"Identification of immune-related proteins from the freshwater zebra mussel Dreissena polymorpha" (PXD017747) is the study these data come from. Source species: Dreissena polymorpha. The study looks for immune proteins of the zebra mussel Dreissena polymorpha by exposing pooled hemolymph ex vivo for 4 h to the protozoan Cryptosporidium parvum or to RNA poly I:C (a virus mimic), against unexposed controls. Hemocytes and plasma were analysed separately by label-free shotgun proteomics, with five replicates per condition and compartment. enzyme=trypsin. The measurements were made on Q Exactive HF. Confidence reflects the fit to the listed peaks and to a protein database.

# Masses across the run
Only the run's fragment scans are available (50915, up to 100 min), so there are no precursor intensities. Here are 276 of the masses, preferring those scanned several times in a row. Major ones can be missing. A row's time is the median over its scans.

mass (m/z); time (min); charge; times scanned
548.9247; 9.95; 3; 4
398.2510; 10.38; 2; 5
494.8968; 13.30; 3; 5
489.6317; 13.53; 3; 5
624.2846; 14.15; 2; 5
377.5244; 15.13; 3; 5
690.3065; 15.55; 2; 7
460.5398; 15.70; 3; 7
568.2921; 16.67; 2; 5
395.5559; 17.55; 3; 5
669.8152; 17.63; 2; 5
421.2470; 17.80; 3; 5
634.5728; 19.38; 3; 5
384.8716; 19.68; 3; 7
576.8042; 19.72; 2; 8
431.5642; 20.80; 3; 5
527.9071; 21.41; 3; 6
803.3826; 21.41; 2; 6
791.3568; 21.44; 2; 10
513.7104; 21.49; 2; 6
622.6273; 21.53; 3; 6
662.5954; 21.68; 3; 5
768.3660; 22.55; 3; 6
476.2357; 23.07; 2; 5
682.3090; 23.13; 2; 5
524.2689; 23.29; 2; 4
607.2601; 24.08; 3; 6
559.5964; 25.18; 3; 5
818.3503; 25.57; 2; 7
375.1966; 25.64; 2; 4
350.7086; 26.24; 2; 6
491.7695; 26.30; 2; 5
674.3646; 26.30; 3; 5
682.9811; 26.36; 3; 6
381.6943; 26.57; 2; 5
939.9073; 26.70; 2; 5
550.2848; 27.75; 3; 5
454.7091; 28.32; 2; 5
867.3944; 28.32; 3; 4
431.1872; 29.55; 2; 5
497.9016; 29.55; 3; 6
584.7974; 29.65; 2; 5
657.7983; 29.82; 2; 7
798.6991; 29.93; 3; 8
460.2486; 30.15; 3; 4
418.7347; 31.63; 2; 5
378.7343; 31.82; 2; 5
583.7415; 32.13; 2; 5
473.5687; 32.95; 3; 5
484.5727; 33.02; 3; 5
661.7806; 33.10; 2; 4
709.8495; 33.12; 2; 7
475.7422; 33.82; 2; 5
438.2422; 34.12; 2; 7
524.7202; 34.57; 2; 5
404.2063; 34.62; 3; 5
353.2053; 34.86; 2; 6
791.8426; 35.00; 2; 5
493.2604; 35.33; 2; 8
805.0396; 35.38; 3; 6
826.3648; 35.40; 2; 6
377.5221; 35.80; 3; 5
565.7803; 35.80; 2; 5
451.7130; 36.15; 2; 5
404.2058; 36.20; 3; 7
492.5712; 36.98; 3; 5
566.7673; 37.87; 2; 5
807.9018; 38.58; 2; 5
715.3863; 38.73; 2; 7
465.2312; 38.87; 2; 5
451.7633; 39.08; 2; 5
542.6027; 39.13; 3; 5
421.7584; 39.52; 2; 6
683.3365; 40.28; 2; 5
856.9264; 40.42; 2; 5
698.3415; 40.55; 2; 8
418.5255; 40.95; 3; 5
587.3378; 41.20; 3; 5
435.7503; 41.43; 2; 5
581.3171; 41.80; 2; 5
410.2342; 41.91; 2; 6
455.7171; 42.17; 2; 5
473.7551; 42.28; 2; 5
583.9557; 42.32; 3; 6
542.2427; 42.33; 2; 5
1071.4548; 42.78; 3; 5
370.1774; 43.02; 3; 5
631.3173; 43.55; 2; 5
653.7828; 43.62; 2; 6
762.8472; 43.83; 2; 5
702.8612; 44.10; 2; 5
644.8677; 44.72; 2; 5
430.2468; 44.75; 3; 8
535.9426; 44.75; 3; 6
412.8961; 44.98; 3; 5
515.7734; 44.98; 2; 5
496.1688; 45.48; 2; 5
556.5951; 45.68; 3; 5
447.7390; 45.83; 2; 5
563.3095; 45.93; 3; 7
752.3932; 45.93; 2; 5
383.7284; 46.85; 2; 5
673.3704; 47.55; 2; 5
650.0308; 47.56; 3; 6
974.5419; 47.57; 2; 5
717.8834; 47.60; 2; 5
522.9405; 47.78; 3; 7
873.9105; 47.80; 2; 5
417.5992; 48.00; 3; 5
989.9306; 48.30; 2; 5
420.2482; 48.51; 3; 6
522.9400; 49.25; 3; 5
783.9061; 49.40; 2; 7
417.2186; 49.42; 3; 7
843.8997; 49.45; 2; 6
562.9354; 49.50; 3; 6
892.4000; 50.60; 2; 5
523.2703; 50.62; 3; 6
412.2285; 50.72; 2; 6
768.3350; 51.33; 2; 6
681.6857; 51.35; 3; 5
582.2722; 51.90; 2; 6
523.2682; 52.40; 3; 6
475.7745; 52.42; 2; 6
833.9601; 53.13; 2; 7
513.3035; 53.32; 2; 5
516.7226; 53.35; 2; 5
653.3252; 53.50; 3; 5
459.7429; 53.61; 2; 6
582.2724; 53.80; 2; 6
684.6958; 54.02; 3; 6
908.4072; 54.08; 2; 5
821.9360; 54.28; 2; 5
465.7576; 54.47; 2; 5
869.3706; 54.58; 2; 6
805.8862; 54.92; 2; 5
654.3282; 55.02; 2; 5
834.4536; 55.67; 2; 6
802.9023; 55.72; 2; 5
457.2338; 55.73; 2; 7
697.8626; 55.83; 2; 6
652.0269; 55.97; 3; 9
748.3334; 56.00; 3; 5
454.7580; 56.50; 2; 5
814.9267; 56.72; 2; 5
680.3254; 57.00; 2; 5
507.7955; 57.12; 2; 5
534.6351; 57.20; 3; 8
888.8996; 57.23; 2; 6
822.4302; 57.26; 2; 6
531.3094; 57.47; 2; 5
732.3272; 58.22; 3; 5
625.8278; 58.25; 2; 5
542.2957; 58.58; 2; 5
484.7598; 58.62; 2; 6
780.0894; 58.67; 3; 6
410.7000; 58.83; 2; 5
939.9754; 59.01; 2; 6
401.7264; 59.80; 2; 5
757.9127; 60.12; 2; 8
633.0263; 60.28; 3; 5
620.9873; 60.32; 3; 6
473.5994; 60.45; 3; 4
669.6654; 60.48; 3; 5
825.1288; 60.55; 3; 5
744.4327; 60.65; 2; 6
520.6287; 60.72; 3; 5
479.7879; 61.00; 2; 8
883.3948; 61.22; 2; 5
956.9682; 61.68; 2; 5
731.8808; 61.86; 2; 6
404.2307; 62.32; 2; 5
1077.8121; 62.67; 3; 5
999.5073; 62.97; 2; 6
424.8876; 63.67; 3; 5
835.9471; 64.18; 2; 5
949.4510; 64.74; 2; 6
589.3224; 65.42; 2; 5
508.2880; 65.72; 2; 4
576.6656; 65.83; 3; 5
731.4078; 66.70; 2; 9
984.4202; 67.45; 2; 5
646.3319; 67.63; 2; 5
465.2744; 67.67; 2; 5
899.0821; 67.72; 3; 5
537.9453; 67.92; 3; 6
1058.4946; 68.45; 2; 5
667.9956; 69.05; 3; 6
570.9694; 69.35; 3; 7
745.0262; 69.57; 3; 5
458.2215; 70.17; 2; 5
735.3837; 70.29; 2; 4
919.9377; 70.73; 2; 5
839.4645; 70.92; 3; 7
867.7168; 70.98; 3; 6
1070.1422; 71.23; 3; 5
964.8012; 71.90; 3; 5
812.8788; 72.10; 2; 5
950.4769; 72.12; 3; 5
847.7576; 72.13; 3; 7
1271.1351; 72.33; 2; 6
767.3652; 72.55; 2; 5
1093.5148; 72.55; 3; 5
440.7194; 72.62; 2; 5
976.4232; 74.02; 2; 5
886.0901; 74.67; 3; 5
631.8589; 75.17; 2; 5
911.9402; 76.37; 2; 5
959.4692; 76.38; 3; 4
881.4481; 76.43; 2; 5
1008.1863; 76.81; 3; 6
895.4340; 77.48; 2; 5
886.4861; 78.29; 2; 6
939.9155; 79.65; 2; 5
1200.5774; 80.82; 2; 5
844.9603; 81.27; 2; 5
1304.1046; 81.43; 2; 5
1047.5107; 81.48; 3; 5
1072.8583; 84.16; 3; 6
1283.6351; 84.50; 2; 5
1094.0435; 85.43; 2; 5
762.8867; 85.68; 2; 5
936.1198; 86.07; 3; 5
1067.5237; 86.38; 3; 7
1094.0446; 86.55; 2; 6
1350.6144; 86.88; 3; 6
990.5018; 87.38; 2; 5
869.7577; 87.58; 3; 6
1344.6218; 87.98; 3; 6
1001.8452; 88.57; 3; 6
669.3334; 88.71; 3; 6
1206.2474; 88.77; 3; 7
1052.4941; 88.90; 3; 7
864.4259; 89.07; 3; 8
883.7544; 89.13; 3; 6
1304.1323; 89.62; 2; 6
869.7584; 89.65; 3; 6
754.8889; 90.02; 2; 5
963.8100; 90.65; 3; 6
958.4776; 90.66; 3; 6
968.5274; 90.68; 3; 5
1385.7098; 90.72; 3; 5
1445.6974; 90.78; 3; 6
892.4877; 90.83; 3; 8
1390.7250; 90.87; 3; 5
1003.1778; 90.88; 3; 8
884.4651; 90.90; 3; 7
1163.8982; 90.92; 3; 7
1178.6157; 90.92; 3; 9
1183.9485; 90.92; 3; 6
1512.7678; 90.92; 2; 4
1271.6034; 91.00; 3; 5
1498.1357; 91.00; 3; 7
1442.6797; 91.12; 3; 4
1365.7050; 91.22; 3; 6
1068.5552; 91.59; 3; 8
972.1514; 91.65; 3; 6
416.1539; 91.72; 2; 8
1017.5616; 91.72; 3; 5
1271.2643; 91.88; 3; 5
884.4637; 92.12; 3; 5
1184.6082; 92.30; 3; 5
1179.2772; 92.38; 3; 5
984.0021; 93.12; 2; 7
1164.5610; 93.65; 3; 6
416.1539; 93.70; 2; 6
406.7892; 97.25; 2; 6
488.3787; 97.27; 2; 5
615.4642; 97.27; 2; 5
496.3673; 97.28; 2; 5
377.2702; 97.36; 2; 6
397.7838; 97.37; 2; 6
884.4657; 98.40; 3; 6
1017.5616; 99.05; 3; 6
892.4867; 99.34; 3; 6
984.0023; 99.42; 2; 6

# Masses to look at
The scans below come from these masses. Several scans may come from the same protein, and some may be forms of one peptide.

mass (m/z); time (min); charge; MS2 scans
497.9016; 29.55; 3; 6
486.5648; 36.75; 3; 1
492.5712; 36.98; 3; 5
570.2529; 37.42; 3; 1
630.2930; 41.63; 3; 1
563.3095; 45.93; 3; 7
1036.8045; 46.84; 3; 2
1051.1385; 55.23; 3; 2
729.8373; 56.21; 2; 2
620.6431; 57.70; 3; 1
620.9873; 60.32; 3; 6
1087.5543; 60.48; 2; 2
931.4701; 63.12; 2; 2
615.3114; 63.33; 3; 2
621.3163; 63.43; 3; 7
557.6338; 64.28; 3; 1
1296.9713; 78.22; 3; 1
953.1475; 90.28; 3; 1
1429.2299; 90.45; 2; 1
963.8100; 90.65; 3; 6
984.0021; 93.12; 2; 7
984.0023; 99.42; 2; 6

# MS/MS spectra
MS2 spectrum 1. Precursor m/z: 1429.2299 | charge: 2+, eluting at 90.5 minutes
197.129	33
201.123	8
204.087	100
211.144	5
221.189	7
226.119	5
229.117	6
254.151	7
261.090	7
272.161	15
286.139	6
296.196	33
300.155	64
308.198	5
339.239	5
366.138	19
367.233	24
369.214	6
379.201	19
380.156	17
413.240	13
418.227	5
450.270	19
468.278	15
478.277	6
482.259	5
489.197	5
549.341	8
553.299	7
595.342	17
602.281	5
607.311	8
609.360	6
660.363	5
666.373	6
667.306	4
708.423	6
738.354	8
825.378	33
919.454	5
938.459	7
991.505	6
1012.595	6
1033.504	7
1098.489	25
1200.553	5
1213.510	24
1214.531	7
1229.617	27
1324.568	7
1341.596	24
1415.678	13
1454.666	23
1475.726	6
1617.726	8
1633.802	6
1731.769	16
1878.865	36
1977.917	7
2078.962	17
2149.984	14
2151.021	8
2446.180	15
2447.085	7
Assigned peaks: 379.201 y3 | 478.277 y4 | 607.311 y5 | 738.354 y6 | 825.378 y7 | 938.459 y8 | 1098.489 y9 | 1213.510 y10 | 1341.596 y11 | 1454.666 y12 | 1617.726 y13 | 1731.769 y14 | 1878.865 y15 | 1977.917 y16 | 2078.962 y17 | 2149.984 y18 | 300.155 b3 | 413.240 b4 | 609.360 b6 | 708.423 b7 | 1324.568 y11-NH3 | 272.161 a3 | 197.129 int. PV | 201.123 int. TV | 211.144 int. LP | 229.117 int. EV | 261.090 int. ME | 296.196 int. PVV | 367.233 int. PVVA | 468.278 int. PVVAT
Match: GEILPVVATVFNYLQDC(+57.02)ISMEVTMK
ID confidence: 0.90
Also possible: none
Source protein: Alpha-2-macroglobulin (DPMN_107739, A0A9D4K7I7)

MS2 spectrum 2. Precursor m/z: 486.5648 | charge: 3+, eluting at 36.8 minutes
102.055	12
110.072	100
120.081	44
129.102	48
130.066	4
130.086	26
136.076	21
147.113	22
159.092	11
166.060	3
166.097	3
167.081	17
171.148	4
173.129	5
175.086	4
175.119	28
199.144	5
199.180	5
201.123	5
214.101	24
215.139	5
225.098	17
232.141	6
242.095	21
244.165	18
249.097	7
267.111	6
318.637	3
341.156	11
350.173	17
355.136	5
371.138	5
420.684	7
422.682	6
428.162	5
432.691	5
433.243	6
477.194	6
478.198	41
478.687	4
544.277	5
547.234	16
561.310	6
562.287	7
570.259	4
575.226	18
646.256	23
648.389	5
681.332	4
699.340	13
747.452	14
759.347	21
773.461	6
Assigned peaks: 147.113 y1 | 433.243 y5 | 562.287 y6 | 699.340 y7 | 350.173 y7^2 | 544.277 y11^2 | 371.138 b3 | 428.162 b4 | 575.226 b5 | 646.256 b6 | 759.347 b7 | 129.102 y1-H2O | 130.086 y1-NH3 | 201.123 y2-NH3 | 681.332 y7-H2O | 242.095 b2-H2O | 547.234 a5 | 102.055 immonium E | 110.072 immonium H | 120.081 immonium F
Match: QME(-18.01)GFALHEGTGAK
ID confidence: 0.75
Also possible: none
Source protein: Alpha-2-macroglobulin (DPMN_107739, A0A9D4K7I7), if the peptide is right

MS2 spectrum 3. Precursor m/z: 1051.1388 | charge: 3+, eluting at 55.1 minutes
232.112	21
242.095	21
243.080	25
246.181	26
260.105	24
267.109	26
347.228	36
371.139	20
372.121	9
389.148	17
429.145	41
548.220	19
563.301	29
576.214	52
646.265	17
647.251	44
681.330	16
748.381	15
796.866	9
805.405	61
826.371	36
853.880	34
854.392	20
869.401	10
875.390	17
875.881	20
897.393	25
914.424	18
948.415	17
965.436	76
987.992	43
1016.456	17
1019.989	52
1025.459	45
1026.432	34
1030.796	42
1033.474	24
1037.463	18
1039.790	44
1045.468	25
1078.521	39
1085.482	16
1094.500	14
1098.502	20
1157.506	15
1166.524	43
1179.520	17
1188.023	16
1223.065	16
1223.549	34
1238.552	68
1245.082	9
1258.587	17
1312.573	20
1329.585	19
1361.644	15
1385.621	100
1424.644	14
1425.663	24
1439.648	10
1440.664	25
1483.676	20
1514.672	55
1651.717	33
Assigned peaks: none
Match: no confident match

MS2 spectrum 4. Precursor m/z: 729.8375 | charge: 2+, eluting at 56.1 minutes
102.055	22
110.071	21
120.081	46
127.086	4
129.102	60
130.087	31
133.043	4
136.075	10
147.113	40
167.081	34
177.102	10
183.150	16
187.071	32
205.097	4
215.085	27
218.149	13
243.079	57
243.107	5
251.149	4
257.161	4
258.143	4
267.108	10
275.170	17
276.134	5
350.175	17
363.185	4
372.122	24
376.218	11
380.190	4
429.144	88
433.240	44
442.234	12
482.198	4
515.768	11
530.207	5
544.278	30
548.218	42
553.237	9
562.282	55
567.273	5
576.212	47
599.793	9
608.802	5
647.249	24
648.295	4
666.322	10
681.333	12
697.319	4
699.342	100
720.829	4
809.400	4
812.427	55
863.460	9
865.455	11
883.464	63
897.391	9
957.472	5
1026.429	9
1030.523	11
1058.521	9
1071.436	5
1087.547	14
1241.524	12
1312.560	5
Assigned peaks: 147.113 y1 | 218.149 y2 | 275.170 y3 | 376.218 y4 | 433.240 y5 | 562.282 y6 | 699.342 y7 | 350.175 y7^2 | 812.427 y8 | 883.464 y9 | 442.234 y9^2 | 1030.523 y10 | 515.768 y10^2 | 1087.547 y11 | 544.278 y11^2 | 608.802 y12^2 | 243.079 b2 | 372.122 b3 | 429.144 b4 | 576.212 b5 | 647.249 b6 | 897.391 b8 | 1026.429 b9 | 1241.524 b12 | 1312.560 b13 | 129.102 y1-H2O | 130.087 y1-NH3 | 257.161 y3-H2O | 258.143 y3-NH3 | 681.333 y7-H2O | 865.455 y9-H2O | 599.793 y12-H2O^2 | 215.085 a2 | 548.218 a5 | 720.829 precursor-H2O^2 | 177.102 int. GF-CO | 187.071 int. EG | 205.097 int. GF | 251.149 int. LH | 267.108 int. HE | 276.134 int. GFA | 380.190 int. LHE | 102.055 immonium E | 110.071 immonium H | 120.081 immonium F
Match: (-17.03)-QMEGFALHEGTGAK
ID confidence: 0.99
Also possible: none
Source protein: Alpha-2-macroglobulin (DPMN_107739, A0A9D4K7I7)

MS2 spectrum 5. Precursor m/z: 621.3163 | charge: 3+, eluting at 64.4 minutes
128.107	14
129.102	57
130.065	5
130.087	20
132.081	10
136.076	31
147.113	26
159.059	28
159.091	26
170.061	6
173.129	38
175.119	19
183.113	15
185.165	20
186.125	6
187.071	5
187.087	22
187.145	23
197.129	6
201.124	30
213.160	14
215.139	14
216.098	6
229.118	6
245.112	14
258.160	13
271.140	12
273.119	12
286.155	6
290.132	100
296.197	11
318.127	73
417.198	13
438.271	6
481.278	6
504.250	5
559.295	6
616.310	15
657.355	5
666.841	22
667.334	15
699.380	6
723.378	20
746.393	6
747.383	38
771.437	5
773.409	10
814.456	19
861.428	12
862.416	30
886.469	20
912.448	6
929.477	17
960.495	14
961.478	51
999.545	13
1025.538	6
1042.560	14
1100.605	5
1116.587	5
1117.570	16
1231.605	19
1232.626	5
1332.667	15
Assigned peaks: none
Match: unknown

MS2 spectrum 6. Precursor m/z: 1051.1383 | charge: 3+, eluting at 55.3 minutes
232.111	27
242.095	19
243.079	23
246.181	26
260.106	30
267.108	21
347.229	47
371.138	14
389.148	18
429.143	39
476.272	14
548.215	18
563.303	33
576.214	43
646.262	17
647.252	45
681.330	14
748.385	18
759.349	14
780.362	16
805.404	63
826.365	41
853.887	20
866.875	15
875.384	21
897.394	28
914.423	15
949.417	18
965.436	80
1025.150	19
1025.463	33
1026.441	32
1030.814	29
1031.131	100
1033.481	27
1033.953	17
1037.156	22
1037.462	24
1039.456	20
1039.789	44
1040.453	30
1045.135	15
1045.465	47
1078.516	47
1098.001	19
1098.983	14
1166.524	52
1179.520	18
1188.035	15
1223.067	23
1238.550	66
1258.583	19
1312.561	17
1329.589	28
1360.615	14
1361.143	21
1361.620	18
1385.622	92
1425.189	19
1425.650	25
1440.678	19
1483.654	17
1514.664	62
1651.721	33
Assigned peaks: none
Match: no confident match

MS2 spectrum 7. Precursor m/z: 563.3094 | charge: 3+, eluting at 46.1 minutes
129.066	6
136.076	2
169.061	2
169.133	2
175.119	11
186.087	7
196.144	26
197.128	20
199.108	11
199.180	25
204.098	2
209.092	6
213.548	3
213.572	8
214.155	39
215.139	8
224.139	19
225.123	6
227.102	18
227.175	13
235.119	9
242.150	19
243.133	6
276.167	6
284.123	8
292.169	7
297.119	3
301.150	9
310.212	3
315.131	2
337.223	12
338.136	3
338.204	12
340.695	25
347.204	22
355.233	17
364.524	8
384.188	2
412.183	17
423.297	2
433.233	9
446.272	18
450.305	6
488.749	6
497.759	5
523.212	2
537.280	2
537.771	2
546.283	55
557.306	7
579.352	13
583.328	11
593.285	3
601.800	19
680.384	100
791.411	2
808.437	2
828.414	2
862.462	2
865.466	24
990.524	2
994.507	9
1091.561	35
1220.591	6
Assigned peaks: 175.119 y1 | 276.167 y2 | 347.204 y3 | 446.272 y4 | 583.328 y5 | 292.169 y5^2 | 680.384 y6 | 340.695 y6^2 | 808.437 y7 | 865.466 y8 | 433.233 y8^2 | 994.507 y9 | 497.759 y9^2 | 1091.561 y10 | 546.283 y10^2 | 1220.591 y11 | 242.150 b2 | 355.233 b3 | 791.411 y7-NH3 | 488.749 y9-H2O^2 | 537.280 y10-H2O^2 | 537.771 y10-NH3^2 | 601.800 y11-H2O^2 | 224.139 b2-H2O | 225.123 b2-NH3 | 337.223 b3-H2O | 338.204 b3-NH3 | 450.305 b4-H2O | 579.352 b5-H2O | 862.462 b8-H2O | 990.524 b9-H2O | 214.155 a2 | 557.306 precursor-H2O^3 | 186.087 int. GQ | 199.108 int. EP-CO | 199.180 int. LL-CO | 209.092 int. EP-H2O | 215.139 int. IE-CO | 227.102 int. EP | 227.175 int. LL | 235.119 int. PH | 243.133 int. IE | 284.123 int. PEG | 297.119 int. EGQ-H2O | 315.131 int. EGQ | 412.183 int. PEGQ
Match: QLLIEPEGQPHVATR
ID confidence: 0.99
Also possible: none
Source protein: Alpha-2-macroglobulin (DPMN_107739, A0A9D4K7I7)

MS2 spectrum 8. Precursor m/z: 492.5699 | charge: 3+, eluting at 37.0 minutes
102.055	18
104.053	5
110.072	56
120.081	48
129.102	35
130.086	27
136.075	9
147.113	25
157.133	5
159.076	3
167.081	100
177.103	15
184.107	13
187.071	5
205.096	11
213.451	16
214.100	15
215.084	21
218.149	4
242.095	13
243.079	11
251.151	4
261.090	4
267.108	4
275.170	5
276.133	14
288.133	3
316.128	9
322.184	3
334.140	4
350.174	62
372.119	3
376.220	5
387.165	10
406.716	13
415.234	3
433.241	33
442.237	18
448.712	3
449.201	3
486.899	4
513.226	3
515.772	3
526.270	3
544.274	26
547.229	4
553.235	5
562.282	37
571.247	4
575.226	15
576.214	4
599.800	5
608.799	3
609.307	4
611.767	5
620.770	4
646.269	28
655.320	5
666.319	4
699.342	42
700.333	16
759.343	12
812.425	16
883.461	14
Compared with scan 4, this peptide measures about 17.03 Da heavier. Recurring here: scan 4's y7, y7^2, y8, y9, y9^2, y10^2, y11^2 and y12^2.
Assigned peaks: 147.113 y1 | 218.149 y2 | 275.170 y3 | 376.220 y4 | 433.241 y5 | 562.282 y6 | 699.342 y7 | 350.174 y7^2 | 812.425 y8 | 406.716 y8^2 | 883.461 y9 | 442.237 y9^2 | 515.772 y10^2 | 544.274 y11^2 | 608.799 y12^2 | 129.102 y1-H2O | 130.086 y1-NH3 | 415.234 y5-H2O | 599.800 y12-H2O^2 | 242.095 b2-H2O | 243.079 b2-NH3 | 372.119 b3-NH3 | 575.226 b5-H2O | 576.214 b5-NH3 | 646.269 b6-H2O | 759.343 b7-H2O | 448.712 b8-H2O^2 | 449.201 b8-NH3^2 | 513.226 b9-H2O^2 | 620.770 b12-H2O^2 | 486.899 precursor-NH3^3 | 159.076 int. GT | 177.103 int. GF-CO | 187.071 int. EG | 205.096 int. GF | 251.151 int. LH | 261.090 int. ME | 267.108 int. HE | 276.133 int. GFA | 316.128 int. EGF-H2O | 322.184 int. ALH | 334.140 int. EGF | 102.055 immonium E | 104.053 immonium M | 110.072 immonium H | 120.081 immonium F
Match: QMEGFALHEGTGAK
ID confidence: 0.99
Also possible: none
Source protein: Alpha-2-macroglobulin (DPMN_107739, A0A9D4K7I7)

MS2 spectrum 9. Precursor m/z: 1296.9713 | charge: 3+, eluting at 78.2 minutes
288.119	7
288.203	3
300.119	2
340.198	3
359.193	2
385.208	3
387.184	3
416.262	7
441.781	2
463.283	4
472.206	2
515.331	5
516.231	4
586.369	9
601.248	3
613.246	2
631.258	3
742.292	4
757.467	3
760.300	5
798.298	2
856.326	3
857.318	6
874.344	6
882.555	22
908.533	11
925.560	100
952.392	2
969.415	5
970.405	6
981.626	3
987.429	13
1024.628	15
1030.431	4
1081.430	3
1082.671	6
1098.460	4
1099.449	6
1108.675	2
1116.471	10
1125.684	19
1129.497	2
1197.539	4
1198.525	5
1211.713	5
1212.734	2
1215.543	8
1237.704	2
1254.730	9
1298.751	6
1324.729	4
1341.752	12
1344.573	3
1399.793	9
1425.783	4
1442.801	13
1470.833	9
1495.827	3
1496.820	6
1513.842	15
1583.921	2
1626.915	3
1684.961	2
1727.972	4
Assigned peaks: none
Match: not identified

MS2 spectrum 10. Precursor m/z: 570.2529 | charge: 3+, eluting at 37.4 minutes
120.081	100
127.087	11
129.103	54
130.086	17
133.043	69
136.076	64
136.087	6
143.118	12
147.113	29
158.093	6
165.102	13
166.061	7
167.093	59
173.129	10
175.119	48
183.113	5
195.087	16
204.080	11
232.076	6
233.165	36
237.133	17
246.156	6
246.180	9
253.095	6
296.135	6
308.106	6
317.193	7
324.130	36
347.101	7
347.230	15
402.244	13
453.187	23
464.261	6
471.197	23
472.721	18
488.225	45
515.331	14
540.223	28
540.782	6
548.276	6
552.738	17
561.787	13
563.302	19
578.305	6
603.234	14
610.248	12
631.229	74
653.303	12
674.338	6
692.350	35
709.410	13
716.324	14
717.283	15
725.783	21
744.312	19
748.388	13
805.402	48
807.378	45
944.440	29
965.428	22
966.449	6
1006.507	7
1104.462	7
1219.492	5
Assigned peaks: 147.113 y1 | 246.180 y2 | 347.230 y3 | 563.302 y5 | 748.388 y7 | 805.402 y8 | 965.428 y9 | 324.130 b2 | 471.197 b3 | 631.229 b4 | 744.312 b5 | 129.103 y1-H2O | 130.086 y1-NH3 | 674.338 y6-NH3 | 453.187 b3-H2O | 167.093 a1 | 296.135 a2 | 603.234 a4 | 120.081 immonium F | 133.043 immonium C(cam)
Match: H(+57.02)EFC(+57.02)LC(+57.02)GGQSETVK
ID confidence: 0.70
Also possible: (+57.02)-HEFC(+57.02)LC(+57.02)GGQSETVK (0.20)
Source protein: Alpha-2-macroglobulin (DPMN_107739, A0A9D4K7I7)

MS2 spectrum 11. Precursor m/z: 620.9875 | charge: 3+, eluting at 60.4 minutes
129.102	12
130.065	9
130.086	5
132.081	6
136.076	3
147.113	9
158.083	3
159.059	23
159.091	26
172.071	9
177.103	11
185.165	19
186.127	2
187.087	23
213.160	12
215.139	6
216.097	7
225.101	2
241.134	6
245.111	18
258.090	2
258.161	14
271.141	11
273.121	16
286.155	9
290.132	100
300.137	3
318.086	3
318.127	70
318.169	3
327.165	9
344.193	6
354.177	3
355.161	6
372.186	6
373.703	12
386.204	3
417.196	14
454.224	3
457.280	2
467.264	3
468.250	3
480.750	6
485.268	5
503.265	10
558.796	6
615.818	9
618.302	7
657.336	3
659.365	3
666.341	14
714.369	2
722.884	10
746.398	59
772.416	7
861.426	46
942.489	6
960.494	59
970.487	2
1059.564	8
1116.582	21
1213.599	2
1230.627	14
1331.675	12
Assigned peaks: 147.113 y1 | 503.265 y4 | 659.365 y5 | 746.398 y6 | 373.703 y6^2 | 861.426 y7 | 960.494 y8 | 480.750 y8^2 | 1059.564 y9 | 1116.582 y10 | 558.796 y10^2 | 1230.627 y11 | 615.818 y11^2 | 1331.675 y12 | 666.341 y12^2 | 722.884 y13^2 | 772.416 y14^2 | 318.127 b2 | 417.196 b3 | 129.102 y1-H2O | 130.086 y1-NH3 | 942.489 y8-H2O | 1213.599 y11-NH3 | 657.336 y12-H2O^2 | 714.369 y13-NH3^2 | 290.132 a2 | 172.071 int. NG | 185.165 int. VL-CO | 213.160 int. VL | 215.139 int. LT | 216.097 int. TN | 258.090 int. PC(+57.02) | 258.161 int. WV-CO | 271.141 int. NGV | 273.121 int. TNG | 286.155 int. WV | 372.186 int. TNGV | 386.204 int. LTNG | 159.091 immonium W
Match: MWVLTNGVVDSRPC(+57.02)VK
ID confidence: 0.99
Also possible: none
Source protein: Alpha-2-macroglobulin (DPMN_107739, A0A9D4K7I7)

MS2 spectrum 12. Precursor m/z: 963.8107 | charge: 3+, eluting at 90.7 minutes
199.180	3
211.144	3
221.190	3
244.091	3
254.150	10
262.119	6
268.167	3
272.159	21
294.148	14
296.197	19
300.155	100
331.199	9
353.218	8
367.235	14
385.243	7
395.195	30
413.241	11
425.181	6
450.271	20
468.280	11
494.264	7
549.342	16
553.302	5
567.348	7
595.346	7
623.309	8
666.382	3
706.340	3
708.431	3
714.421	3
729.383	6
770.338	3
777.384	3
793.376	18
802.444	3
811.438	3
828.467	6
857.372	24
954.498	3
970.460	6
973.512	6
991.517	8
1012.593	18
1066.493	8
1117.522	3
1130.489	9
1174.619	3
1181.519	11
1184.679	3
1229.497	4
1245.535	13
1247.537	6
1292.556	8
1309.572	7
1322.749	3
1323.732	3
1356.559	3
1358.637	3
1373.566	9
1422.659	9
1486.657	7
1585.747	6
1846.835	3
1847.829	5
Compared with scan 1, this peptide measures about 31.97 Da heavier. The peaks in common include that scan's b3, b4 and b7. Shifted by that mass: scan 1's y11 to 1373.566, y12 to 1486.657.
Assigned peaks: 294.148 y2 | 395.195 y3 | 494.264 y4 | 623.309 y5 | 770.338 y6 | 857.372 y7 | 970.460 y8 | 1130.489 y9 | 1373.566 y11 | 1486.657 y12 | 300.155 b3 | 413.241 b4 | 708.431 b7 | 331.199 y3-CH4SO | 706.340 y6-CH4SO | 793.376 y7-CH4SO | 1066.493 y9-CH4SO | 1181.519 y10-CH4SO | 1309.572 y11-CH4SO | 1356.559 y11-NH3 | 1422.659 y12-CH4SO | 1846.835 y15-CH4SO | 272.159 a3 | 385.243 a4 | 211.144 int. LP | 244.091 int. QD | 262.119 int. FN | 296.197 int. PVV | 367.235 int. PVVA | 425.181 int. FNY | 468.280 int. PVVAT | 567.348 int. PVVATV | 1847.829 y15-CH4SO 13C
Match: GEILPVVATVFNYLQDC(+57.02)ISM(+15.99)EVTM(+15.99)K
ID confidence: 0.99
Also possible: none
Source protein: Alpha-2-macroglobulin (DPMN_107739, A0A9D4K7I7)

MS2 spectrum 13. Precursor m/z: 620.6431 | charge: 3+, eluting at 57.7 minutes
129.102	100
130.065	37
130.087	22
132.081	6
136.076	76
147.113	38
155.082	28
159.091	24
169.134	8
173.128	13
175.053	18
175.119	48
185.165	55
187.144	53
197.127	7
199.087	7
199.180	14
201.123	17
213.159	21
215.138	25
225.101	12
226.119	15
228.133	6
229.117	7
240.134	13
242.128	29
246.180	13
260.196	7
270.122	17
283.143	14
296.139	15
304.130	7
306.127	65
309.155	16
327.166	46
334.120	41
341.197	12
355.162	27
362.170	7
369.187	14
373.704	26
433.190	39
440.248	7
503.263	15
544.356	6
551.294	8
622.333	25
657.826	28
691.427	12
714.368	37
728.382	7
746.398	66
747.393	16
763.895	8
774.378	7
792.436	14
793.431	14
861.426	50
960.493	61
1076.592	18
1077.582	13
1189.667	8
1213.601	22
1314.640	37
Compared with scan 11, the neutral mass is about 1.03 Da lighter. Shared peaks include scan 11's y1, y4, y6, y6^2, y7 and y8.
Assigned peaks: 147.113 y1 | 246.180 y2 | 503.263 y4 | 746.398 y6 | 373.704 y6^2 | 861.426 y7 | 960.493 y8 | 1213.601 y11 | 1314.640 y12 | 657.826 y12^2 | 714.368 y13^2 | 763.895 y14^2 | 334.120 b2 | 433.190 b3 | 129.102 y1-H2O | 130.087 y1-NH3 | 728.382 y6-H2O | 270.122 b2-CH4SO | 306.127 a2 | 355.162 int. TN(-17.03)GV | 159.091 immonium W
Match: M(+15.99)WVLTN(-17.03)GVVDSRPC(+57.02)VK
ID confidence: 0.65
Also possible: MW(+15.99)VLTN(-17.03)GVVDSRPC(+57.02)VK (0.05)
Source protein: Alpha-2-macroglobulin (DPMN_107739, A0A9D4K7I7), if the peptide is right

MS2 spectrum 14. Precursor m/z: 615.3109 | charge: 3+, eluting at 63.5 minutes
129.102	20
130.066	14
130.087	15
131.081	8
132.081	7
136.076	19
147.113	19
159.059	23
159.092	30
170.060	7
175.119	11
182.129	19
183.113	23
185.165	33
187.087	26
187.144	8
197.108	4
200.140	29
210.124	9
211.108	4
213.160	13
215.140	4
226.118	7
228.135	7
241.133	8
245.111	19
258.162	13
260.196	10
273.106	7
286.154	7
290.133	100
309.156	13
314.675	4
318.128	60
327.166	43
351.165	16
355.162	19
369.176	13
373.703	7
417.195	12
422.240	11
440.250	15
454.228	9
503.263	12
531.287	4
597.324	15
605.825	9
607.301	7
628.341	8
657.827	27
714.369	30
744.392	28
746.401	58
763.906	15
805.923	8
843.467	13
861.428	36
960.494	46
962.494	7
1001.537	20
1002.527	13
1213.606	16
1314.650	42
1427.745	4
Against scan 11, the neutral mass is about 17.03 Da lighter. Recurring here: that scan's b2, b3, y1, y4, y6, y6^2, y7 and y8. Shifted by that mass, divided by the ion's charge: scan 11's y11 to 1213.606, y11^2 to 607.301, y12 to 1314.650, y12^2 to 657.827, y13^2 to 714.369.
Assigned peaks: 147.113 y1 | 503.263 y4 | 746.401 y6 | 373.703 y6^2 | 861.428 y7 | 960.494 y8 | 1213.606 y11 | 607.301 y11^2 | 1314.650 y12 | 657.827 y12^2 | 1427.745 y13 | 714.369 y13^2 | 763.906 y14^2 | 318.128 b2 | 417.195 b3 | 129.102 y1-H2O | 130.087 y1-NH3 | 290.133 a2 | 185.165 int. VL-CO | 187.144 int. LT-CO | 213.160 int. VL | 215.140 int. LT | 258.162 int. WV-CO | 286.154 int. WV | 355.162 int. TN(-17.03)GV | 369.176 int. LTN(-17.03)G | 159.092 immonium W
Match: MWVLTN(-17.03)GVVDSRPC(+57.02)VK
ID confidence: 0.70
Also possible: none
Source protein: Alpha-2-macroglobulin (DPMN_107739, A0A9D4K7I7), if the peptide is right

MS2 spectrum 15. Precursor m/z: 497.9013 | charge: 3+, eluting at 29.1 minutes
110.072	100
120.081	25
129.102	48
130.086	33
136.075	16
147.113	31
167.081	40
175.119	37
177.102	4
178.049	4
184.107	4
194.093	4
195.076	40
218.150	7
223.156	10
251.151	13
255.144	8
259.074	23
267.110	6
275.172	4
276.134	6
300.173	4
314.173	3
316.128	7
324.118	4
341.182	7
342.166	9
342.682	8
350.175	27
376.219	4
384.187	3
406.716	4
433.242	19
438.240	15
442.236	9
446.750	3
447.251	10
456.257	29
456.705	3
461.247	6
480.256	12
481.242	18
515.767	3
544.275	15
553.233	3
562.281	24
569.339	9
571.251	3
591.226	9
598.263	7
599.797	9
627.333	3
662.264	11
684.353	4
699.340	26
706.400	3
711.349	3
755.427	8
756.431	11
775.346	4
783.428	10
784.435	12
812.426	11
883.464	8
Relative to scan 8, this peptide measures about 15.99 Da heavier. Shared peaks include that scan's y7, y7^2, y8, y8^2, y9, y9^2, y10^2 and y11^2.
Assigned peaks: 147.113 y1 | 218.150 y2 | 275.172 y3 | 376.219 y4 | 433.242 y5 | 562.281 y6 | 699.340 y7 | 350.175 y7^2 | 812.426 y8 | 406.716 y8^2 | 883.464 y9 | 442.236 y9^2 | 515.767 y10^2 | 544.275 y11^2 | 129.102 y1-H2O | 130.086 y1-NH3 | 599.797 y12-H2O^2 | 259.074 b2-NH3 | 591.226 b5-H2O | 662.264 b6-H2O | 775.346 b7-H2O | 456.705 b8-H2O^2 | 223.156 int. LH-CO | 251.151 int. LH | 267.110 int. HE | 276.134 int. GFA | 110.072 immonium H | 120.081 immonium F
Match: QM(+15.99)EGFALHEGTGAK
ID confidence: 0.99
Also possible: none
Source protein: Alpha-2-macroglobulin (DPMN_107739, A0A9D4K7I7)

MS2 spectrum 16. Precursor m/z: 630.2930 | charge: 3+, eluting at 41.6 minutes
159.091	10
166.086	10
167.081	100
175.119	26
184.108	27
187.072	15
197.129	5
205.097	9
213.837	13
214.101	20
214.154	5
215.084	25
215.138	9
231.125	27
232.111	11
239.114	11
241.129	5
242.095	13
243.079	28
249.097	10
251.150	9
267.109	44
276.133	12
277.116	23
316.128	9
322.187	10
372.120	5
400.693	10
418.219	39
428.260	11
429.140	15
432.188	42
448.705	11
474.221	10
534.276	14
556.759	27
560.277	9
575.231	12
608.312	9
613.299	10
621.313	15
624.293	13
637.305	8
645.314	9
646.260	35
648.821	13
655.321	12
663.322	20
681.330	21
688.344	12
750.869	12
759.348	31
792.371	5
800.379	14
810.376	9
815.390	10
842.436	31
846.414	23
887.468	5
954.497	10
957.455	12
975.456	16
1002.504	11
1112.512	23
Relative to scan 8, the neutral mass is about 413.17 Da heavier. Shifted by that mass: scan 8's y1 to 560.277 (y4 here), y3 to 688.344 (y6 here), y5 to 846.414 (y8 here), y6 to 975.456 (y9 here), y7 to 1112.512 (y10 here).
Assigned peaks: 166.086 y1 | 432.188 y3 | 560.277 y4 | 688.344 y6 | 846.414 y8 | 975.456 y9 | 1112.512 y10 | 556.759 y10^2 | 613.299 y11^2 | 648.821 y12^2 | 750.869 y14^2 | 815.390 y15^2 | 277.116 y2-H2O | 957.455 y9-H2O | 242.095 b2-H2O | 243.079 b2-NH3 | 372.120 b3-NH3 | 429.140 b4-NH3 | 575.231 b5-H2O | 646.260 b6-H2O | 759.348 b7-H2O | 448.705 b8-H2O^2 | 232.111 a2 | 624.293 precursor-H2O^3 | 276.133 int. GFA | 322.187 int. ALH
Match: QMEGFALHEGTGAKHEF
ID confidence: 0.99
Also possible: none
Source protein: Alpha-2-macroglobulin (DPMN_107739, A0A9D4K7I7)

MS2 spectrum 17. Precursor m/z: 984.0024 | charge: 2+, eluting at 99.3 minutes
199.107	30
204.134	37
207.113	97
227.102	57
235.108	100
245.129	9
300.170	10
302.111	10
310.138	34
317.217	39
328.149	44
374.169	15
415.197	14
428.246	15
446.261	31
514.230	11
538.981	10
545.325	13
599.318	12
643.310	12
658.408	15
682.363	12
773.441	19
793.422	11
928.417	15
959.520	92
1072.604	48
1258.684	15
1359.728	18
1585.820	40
Assigned peaks: 204.134 y2 | 317.217 y3 | 446.261 y4 | 545.325 y5 | 658.408 y6 | 773.441 y7 | 959.520 y8 | 1072.604 y9 | 1258.684 y10 | 1359.728 y11 | 1585.820 y13 | 793.422 y13^2 | 235.108 b2 | 428.246 y4-H2O | 207.113 a2 | 199.107 int. PE-CO | 227.102 int. PE | 245.129 int. FP | 300.170 int. WL | 302.111 int. WD | 310.138 int. PET-H2O | 328.149 int. PET | 374.169 int. FPE | 415.197 int. LWD | 514.230 int. PETW
Match: SFFPETWLWDIVELGK
ID confidence: 0.99
Also possible: none
Source protein: Alpha-2-macroglobulin (DPMN_107739, A0A9D4K7I7)

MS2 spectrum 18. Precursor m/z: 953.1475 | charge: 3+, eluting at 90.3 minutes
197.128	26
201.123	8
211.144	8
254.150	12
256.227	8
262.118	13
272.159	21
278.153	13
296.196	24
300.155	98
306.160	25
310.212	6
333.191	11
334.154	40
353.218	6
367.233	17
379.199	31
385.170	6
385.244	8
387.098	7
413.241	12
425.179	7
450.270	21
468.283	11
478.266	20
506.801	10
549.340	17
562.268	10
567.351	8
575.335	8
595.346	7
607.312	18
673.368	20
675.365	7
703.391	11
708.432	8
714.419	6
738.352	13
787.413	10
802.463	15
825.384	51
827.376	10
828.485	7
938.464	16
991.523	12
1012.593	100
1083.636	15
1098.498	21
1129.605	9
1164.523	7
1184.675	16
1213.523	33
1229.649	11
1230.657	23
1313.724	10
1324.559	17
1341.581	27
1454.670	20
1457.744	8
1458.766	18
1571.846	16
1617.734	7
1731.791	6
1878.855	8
Same neutral mass as scan 1, at another charge and at about the same time. Shared peaks include that scan's y8, y9, y10, y11, y12, y13, y14 and y15.
Assigned peaks: 278.153 y2 | 379.199 y3 | 478.266 y4 | 607.312 y5 | 738.352 y6 | 825.384 y7 | 938.464 y8 | 1098.498 y9 | 1213.523 y10 | 1341.581 y11 | 1454.670 y12 | 1617.734 y13 | 1731.791 y14 | 1878.855 y15 | 300.155 b3 | 413.241 b4 | 708.432 b7 | 1324.559 y11-NH3 | 272.159 a3 | 385.244 a4 | 197.128 int. PV | 201.123 int. TV | 211.144 int. LP | 262.118 int. FN | 296.196 int. PVV | 310.212 int. LPV | 367.233 int. PVVA | 425.179 int. FNY | 468.283 int. PVVAT | 567.351 int. PVVATV
Match: GEILPVVATVFNYLQDC(+57.02)ISMEVTMK
ID confidence: 0.99
Also possible: none
Source protein: Alpha-2-macroglobulin (DPMN_107739, A0A9D4K7I7)

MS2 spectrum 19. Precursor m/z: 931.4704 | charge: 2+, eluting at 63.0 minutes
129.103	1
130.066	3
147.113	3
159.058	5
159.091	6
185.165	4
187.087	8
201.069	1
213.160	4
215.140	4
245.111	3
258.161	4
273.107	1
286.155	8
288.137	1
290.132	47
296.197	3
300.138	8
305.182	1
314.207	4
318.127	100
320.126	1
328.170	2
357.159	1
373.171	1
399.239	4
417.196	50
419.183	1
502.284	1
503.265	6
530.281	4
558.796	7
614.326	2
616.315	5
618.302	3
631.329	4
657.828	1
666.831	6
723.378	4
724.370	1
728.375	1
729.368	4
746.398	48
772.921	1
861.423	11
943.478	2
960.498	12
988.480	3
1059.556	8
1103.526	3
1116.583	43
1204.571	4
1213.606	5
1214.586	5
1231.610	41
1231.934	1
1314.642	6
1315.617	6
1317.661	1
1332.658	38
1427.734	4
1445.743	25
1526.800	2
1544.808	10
Compared with scan 11, this peptide measures about 0.99 Da heavier. Recurring here: scan 11's y1, y4, y6, y7, y8, y9, y10 and y10^2. Moved by the same mass, divided by the ion's charge: that scan's y11 to 1231.610, y11^2 to 616.315, y12 to 1332.658, y12^2 to 666.831, y13^2 to 723.378.
Assigned peaks: 147.113 y1 | 503.265 y4 | 746.398 y6 | 861.423 y7 | 960.498 y8 | 1059.556 y9 | 1116.583 y10 | 558.796 y10^2 | 1231.610 y11 | 616.315 y11^2 | 1332.658 y12 | 666.831 y12^2 | 1445.743 y13 | 723.378 y13^2 | 1544.808 y14 | 318.127 b2 | 417.196 b3 | 530.281 b4 | 631.329 b5 | 129.103 y1-H2O | 729.368 y6-NH3 | 943.478 y8-NH3 | 1213.606 y11-H2O | 1214.586 y11-NH3 | 1314.642 y12-H2O | 1315.617 y12-NH3 | 657.828 y12-H2O^2 | 1427.734 y13-H2O | 1526.800 y14-H2O | 290.132 a2 | 502.284 a4 | 185.165 int. VL-CO | 213.160 int. VL | 215.140 int. LT | 258.161 int. WV-CO | 286.155 int. WV | 296.197 int. VLT-H2O | 314.207 int. VLT | 357.159 int. PC(+57.02)V | 373.171 int. TN(+0.98)GV | 399.239 int. WVL | 159.091 immonium W
Match: MWVLTN(+0.98)GVVDSRPC(+57.02)VK
ID confidence: 0.99
Also possible: none
Source protein: Alpha-2-macroglobulin (DPMN_107739, A0A9D4K7I7)

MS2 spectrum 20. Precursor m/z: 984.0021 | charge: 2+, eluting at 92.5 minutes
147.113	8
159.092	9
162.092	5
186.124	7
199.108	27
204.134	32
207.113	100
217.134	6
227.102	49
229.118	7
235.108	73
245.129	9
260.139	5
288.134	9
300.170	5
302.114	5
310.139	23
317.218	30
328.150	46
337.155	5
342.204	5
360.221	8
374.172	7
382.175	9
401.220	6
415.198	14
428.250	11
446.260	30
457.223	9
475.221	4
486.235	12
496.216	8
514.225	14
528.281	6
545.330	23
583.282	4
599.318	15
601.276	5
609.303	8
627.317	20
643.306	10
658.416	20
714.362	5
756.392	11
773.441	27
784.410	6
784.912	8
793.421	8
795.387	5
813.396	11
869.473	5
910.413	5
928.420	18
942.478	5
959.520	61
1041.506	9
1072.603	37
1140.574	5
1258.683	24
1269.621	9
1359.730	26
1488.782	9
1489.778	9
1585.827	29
Same precursor as scan 17, but 7 min earlier. Recurring here: scan 17's y6, y7, y8, y9, y10, y11, y13 and y13^2.
Assigned peaks: 147.113 y1 | 204.134 y2 | 317.218 y3 | 446.260 y4 | 545.330 y5 | 658.416 y6 | 773.441 y7 | 959.520 y8 | 1072.603 y9 | 1258.683 y10 | 1359.730 y11 | 1488.782 y12 | 1585.827 y13 | 793.421 y13^2 | 235.108 b2 | 382.175 b3 | 186.124 y2-H2O | 428.250 y4-H2O | 784.410 y13-H2O^2 | 207.113 a2 | 199.108 int. PE-CO | 217.134 int. FP-CO | 227.102 int. PE | 229.118 int. DI | 245.129 int. FP | 260.139 int. TW-CO | 288.134 int. TW | 300.170 int. WL | 302.114 int. WD | 310.139 int. PET-H2O | 328.150 int. PET | 342.204 int. IVE | 374.172 int. FPE | 401.220 int. TWL | 415.198 int. LWD | 475.221 int. FPET | 528.281 int. LWDI | 601.276 int. WLWD | 627.317 int. PETWL | 813.396 int. PETWLW | 159.092 immonium W | 784.912 y13-H2O^2 13C | 1489.778 y12 13C
Match: SFFPETWLWDIVELGK
ID confidence: 0.99
Also possible: none
Source protein: Alpha-2-macroglobulin (DPMN_107739, A0A9D4K7I7)

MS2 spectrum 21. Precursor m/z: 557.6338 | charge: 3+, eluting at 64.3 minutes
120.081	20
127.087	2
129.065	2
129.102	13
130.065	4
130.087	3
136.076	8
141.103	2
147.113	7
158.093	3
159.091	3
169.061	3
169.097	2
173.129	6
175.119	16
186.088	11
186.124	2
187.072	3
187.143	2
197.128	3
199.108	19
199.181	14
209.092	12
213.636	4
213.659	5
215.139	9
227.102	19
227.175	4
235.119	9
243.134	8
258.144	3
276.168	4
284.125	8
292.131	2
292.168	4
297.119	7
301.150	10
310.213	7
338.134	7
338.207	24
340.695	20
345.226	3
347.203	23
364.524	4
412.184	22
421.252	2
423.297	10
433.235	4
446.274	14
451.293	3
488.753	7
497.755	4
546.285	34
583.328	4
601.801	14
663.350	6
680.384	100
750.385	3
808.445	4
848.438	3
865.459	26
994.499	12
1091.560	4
Against scan 7, the neutral mass is about 17.03 Da lighter. Recurring here: scan 7's y6^2, y7, y8, y8^2, y9, y9^2, y10 and y10^2. Shifted by that mass: that scan's b3 to 338.207.
Assigned peaks: 175.119 y1 | 276.168 y2 | 347.203 y3 | 446.274 y4 | 583.328 y5 | 292.168 y5^2 | 680.384 y6 | 340.695 y6^2 | 808.445 y7 | 865.459 y8 | 433.235 y8^2 | 994.499 y9 | 497.755 y9^2 | 1091.560 y10 | 546.285 y10^2 | 338.207 b3 | 451.293 b4 | 158.093 y1-NH3 | 663.350 y6-NH3 | 848.438 y8-NH3 | 488.753 y9-H2O^2 | 601.801 y11-H2O^2 | 197.128 a2 | 310.213 a3 | 423.297 a4 | 169.061 int. EG-H2O | 186.088 int. GQ | 187.072 int. EG | 199.108 int. EP-CO | 199.181 int. LL-CO | 209.092 int. EP-H2O | 215.139 int. IE-CO | 227.102 int. EP | 227.175 int. LL | 235.119 int. PH | 243.134 int. IE | 284.125 int. PEG | 412.184 int. PEGQ
Match: (-17.03)-QLLIEPEGQPHVATR
ID confidence: 0.99
Also possible: none
Source protein: Alpha-2-macroglobulin (DPMN_107739, A0A9D4K7I7)

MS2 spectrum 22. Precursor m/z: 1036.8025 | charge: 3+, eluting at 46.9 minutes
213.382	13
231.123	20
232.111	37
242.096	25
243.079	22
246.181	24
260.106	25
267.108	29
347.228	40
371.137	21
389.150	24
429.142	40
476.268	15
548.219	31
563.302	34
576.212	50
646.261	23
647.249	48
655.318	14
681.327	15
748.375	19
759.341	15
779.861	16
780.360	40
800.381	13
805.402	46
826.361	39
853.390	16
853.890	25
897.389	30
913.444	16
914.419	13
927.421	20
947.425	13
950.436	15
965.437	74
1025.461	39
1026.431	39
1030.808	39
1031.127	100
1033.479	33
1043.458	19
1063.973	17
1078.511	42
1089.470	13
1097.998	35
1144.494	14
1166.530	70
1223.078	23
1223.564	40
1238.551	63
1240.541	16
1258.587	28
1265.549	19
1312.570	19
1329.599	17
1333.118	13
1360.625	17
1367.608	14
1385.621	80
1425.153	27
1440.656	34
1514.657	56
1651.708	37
Relative to scan 16, this peptide measures about 1219.53 Da heavier. Moved by the same mass, divided by the ion's charge: scan 16's y1 to 1385.621 (y12 here), y3 to 1651.708 (y14 here), y10^2 to 1166.530 (y21^2 here), y11^2 to 1223.078 (y22^2 here), y12^2 to 1258.587 (y23^2 here).
Assigned peaks: 246.181 y2 | 347.228 y3 | 476.268 y4 | 563.302 y5 | 748.375 y7 | 805.402 y8 | 965.437 y9 | 1078.511 y10 | 1238.551 y11 | 1385.621 y12 | 1514.657 y13 | 1651.708 y14 | 826.361 y14^2 | 1033.479 y19^2 | 1097.998 y20^2 | 1166.530 y21^2 | 1223.078 y22^2 | 1258.587 y23^2 | 1360.625 y25^2 | 1425.153 y26^2 | 950.436 y26^3 | 260.106 b2 | 389.150 b3 | 914.419 b8 | 1043.458 b9 | 1329.599 b13 | 947.425 y9-H2O | 1367.608 y12-H2O | 1089.470 y20-NH3^2 | 242.096 b2-H2O | 243.079 b2-NH3 | 371.137 b3-H2O | 429.142 b4-NH3 | 576.212 b5-NH3 | 646.261 b6-H2O | 647.249 b6-NH3 | 759.341 b7-H2O | 897.389 b8-NH3 | 1025.461 b9-H2O | 1026.431 b9-NH3 | 1240.541 b12-H2O | 1312.570 b13-NH3 | 1440.656 b14-NH3 | 853.390 b16-H2O^2 | 853.890 b16-NH3^2 | 927.421 b17-NH3^2 | 1063.973 b19-NH3^2 | 232.111 a2 | 1030.808 precursor-H2O^3 | 1031.127 precursor-NH3^3 | 267.108 int. HE
Match: QMEGFALHEGTGAKHEFC(+57.02)LC(+57.02)GGQSETVK
ID confidence: 0.99
Also possible: none
Source protein: Alpha-2-macroglobulin (DPMN_107739, A0A9D4K7I7)

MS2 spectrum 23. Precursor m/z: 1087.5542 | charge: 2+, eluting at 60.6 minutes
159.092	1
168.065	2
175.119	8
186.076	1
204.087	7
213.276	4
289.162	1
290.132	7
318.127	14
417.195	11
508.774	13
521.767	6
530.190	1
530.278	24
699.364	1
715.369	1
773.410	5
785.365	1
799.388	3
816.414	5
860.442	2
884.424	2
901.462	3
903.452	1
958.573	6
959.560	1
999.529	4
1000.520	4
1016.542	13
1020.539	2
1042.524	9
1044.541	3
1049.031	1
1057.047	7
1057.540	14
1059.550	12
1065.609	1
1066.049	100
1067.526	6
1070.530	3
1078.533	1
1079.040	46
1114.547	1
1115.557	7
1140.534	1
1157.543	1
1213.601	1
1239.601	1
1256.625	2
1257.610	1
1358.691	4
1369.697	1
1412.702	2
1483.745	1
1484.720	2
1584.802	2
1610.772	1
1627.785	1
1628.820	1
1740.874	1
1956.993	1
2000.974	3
Relative to scan 11, the neutral mass is about 313.15 Da heavier. Shared peaks include scan 11's b2 and b3. Moved by the same mass, divided by the ion's charge: scan 11's y4 to 816.414 (y6 here), y6 to 1059.550 (y8 here), y10^2 to 715.369 (y12^2 here).
Assigned peaks: 175.119 y1 | 289.162 y2 | 816.414 y6 | 1059.550 y8 | 715.369 y12^2 | 318.127 b2 | 417.195 b3 | 530.278 b4 | 901.462 b8 | 1000.520 b9 | 1115.557 b10 | 1358.691 b12 | 799.388 y6-NH3 | 1042.524 y8-NH3 | 1157.543 y9-NH3 | 1256.625 y10-NH3 | 1412.702 y12-NH3 | 1627.785 y14-NH3 | 1740.874 y15-NH3 | 785.365 b7-NH3 | 884.424 b8-NH3 | 290.132 a2 | 1079.040 precursor-NH3^2 | 159.092 immonium W
Match: MWVLTNGVVDSRPC(+57.02)VK(+43.01)NR
ID confidence: 0.90
Also possible: none
Source protein: Alpha-2-macroglobulin (DPMN_107739, A0A9D4K7I7)

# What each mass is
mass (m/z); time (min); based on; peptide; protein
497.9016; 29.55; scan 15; QM(+15.99)EGFALHEGTGAK; Alpha-2-macroglobulin (A0A9D4K7I7)
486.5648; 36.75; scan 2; QME(-18.01)GFALHEGTGAK (uncertain); Alpha-2-macroglobulin (A0A9D4K7I7), if the peptide is right
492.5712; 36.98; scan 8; QMEGFALHEGTGAK; Alpha-2-macroglobulin (A0A9D4K7I7)
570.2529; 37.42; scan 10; H(+57.02)EFC(+57.02)LC(+57.02)GGQSETVK (site uncertain); Alpha-2-macroglobulin (A0A9D4K7I7)
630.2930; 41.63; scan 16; QMEGFALHEGTGAKHEF; Alpha-2-macroglobulin (A0A9D4K7I7)
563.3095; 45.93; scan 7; QLLIEPEGQPHVATR; Alpha-2-macroglobulin (A0A9D4K7I7)
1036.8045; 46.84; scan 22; QMEGFALHEGTGAKHEFC(+57.02)LC(+57.02)GGQSETVK; Alpha-2-macroglobulin (A0A9D4K7I7)
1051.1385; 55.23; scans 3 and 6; unknown; -
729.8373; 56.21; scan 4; (-17.03)-QMEGFALHEGTGAK; Alpha-2-macroglobulin (A0A9D4K7I7)
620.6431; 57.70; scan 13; M(+15.99)WVLTN(-17.03)GVVDSRPC(+57.02)VK (uncertain); Alpha-2-macroglobulin (A0A9D4K7I7), if the peptide is right
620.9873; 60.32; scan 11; MWVLTNGVVDSRPC(+57.02)VK; Alpha-2-macroglobulin (A0A9D4K7I7)
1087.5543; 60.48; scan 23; MWVLTNGVVDSRPC(+57.02)VK(+43.01)NR; Alpha-2-macroglobulin (A0A9D4K7I7)
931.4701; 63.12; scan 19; MWVLTN(+0.98)GVVDSRPC(+57.02)VK; Alpha-2-macroglobulin (A0A9D4K7I7)
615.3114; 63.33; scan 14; MWVLTN(-17.03)GVVDSRPC(+57.02)VK (uncertain); Alpha-2-macroglobulin (A0A9D4K7I7), if the peptide is right
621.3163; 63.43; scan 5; unknown; -
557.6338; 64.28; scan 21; (-17.03)-QLLIEPEGQPHVATR; Alpha-2-macroglobulin (A0A9D4K7I7)
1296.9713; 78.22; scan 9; unknown; -
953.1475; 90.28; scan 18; GEILPVVATVFNYLQDC(+57.02)ISMEVTMK; Alpha-2-macroglobulin (A0A9D4K7I7)
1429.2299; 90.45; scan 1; GEILPVVATVFNYLQDC(+57.02)ISMEVTMK; Alpha-2-macroglobulin (A0A9D4K7I7)
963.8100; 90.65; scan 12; GEILPVVATVFNYLQDC(+57.02)ISM(+15.99)EVTM(+15.99)K; Alpha-2-macroglobulin (A0A9D4K7I7)
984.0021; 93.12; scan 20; SFFPETWLWDIVELGK; Alpha-2-macroglobulin (A0A9D4K7I7)
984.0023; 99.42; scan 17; SFFPETWLWDIVELGK; Alpha-2-macroglobulin (A0A9D4K7I7)

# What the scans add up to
- Scans 1, 4, 7, 8, 10, 11, 12, 15, 16, 17, 18, 19, 20, 21, 22 and 23: 9 peptides of Alpha-2-macroglobulin (DPMN_107739, A0A9D4K7I7). These scans cover residues 811-828, 877-892, 949-1001 and 1046-1060 of its 1786 residues. Scans 2, 13 and 14 may belong here too.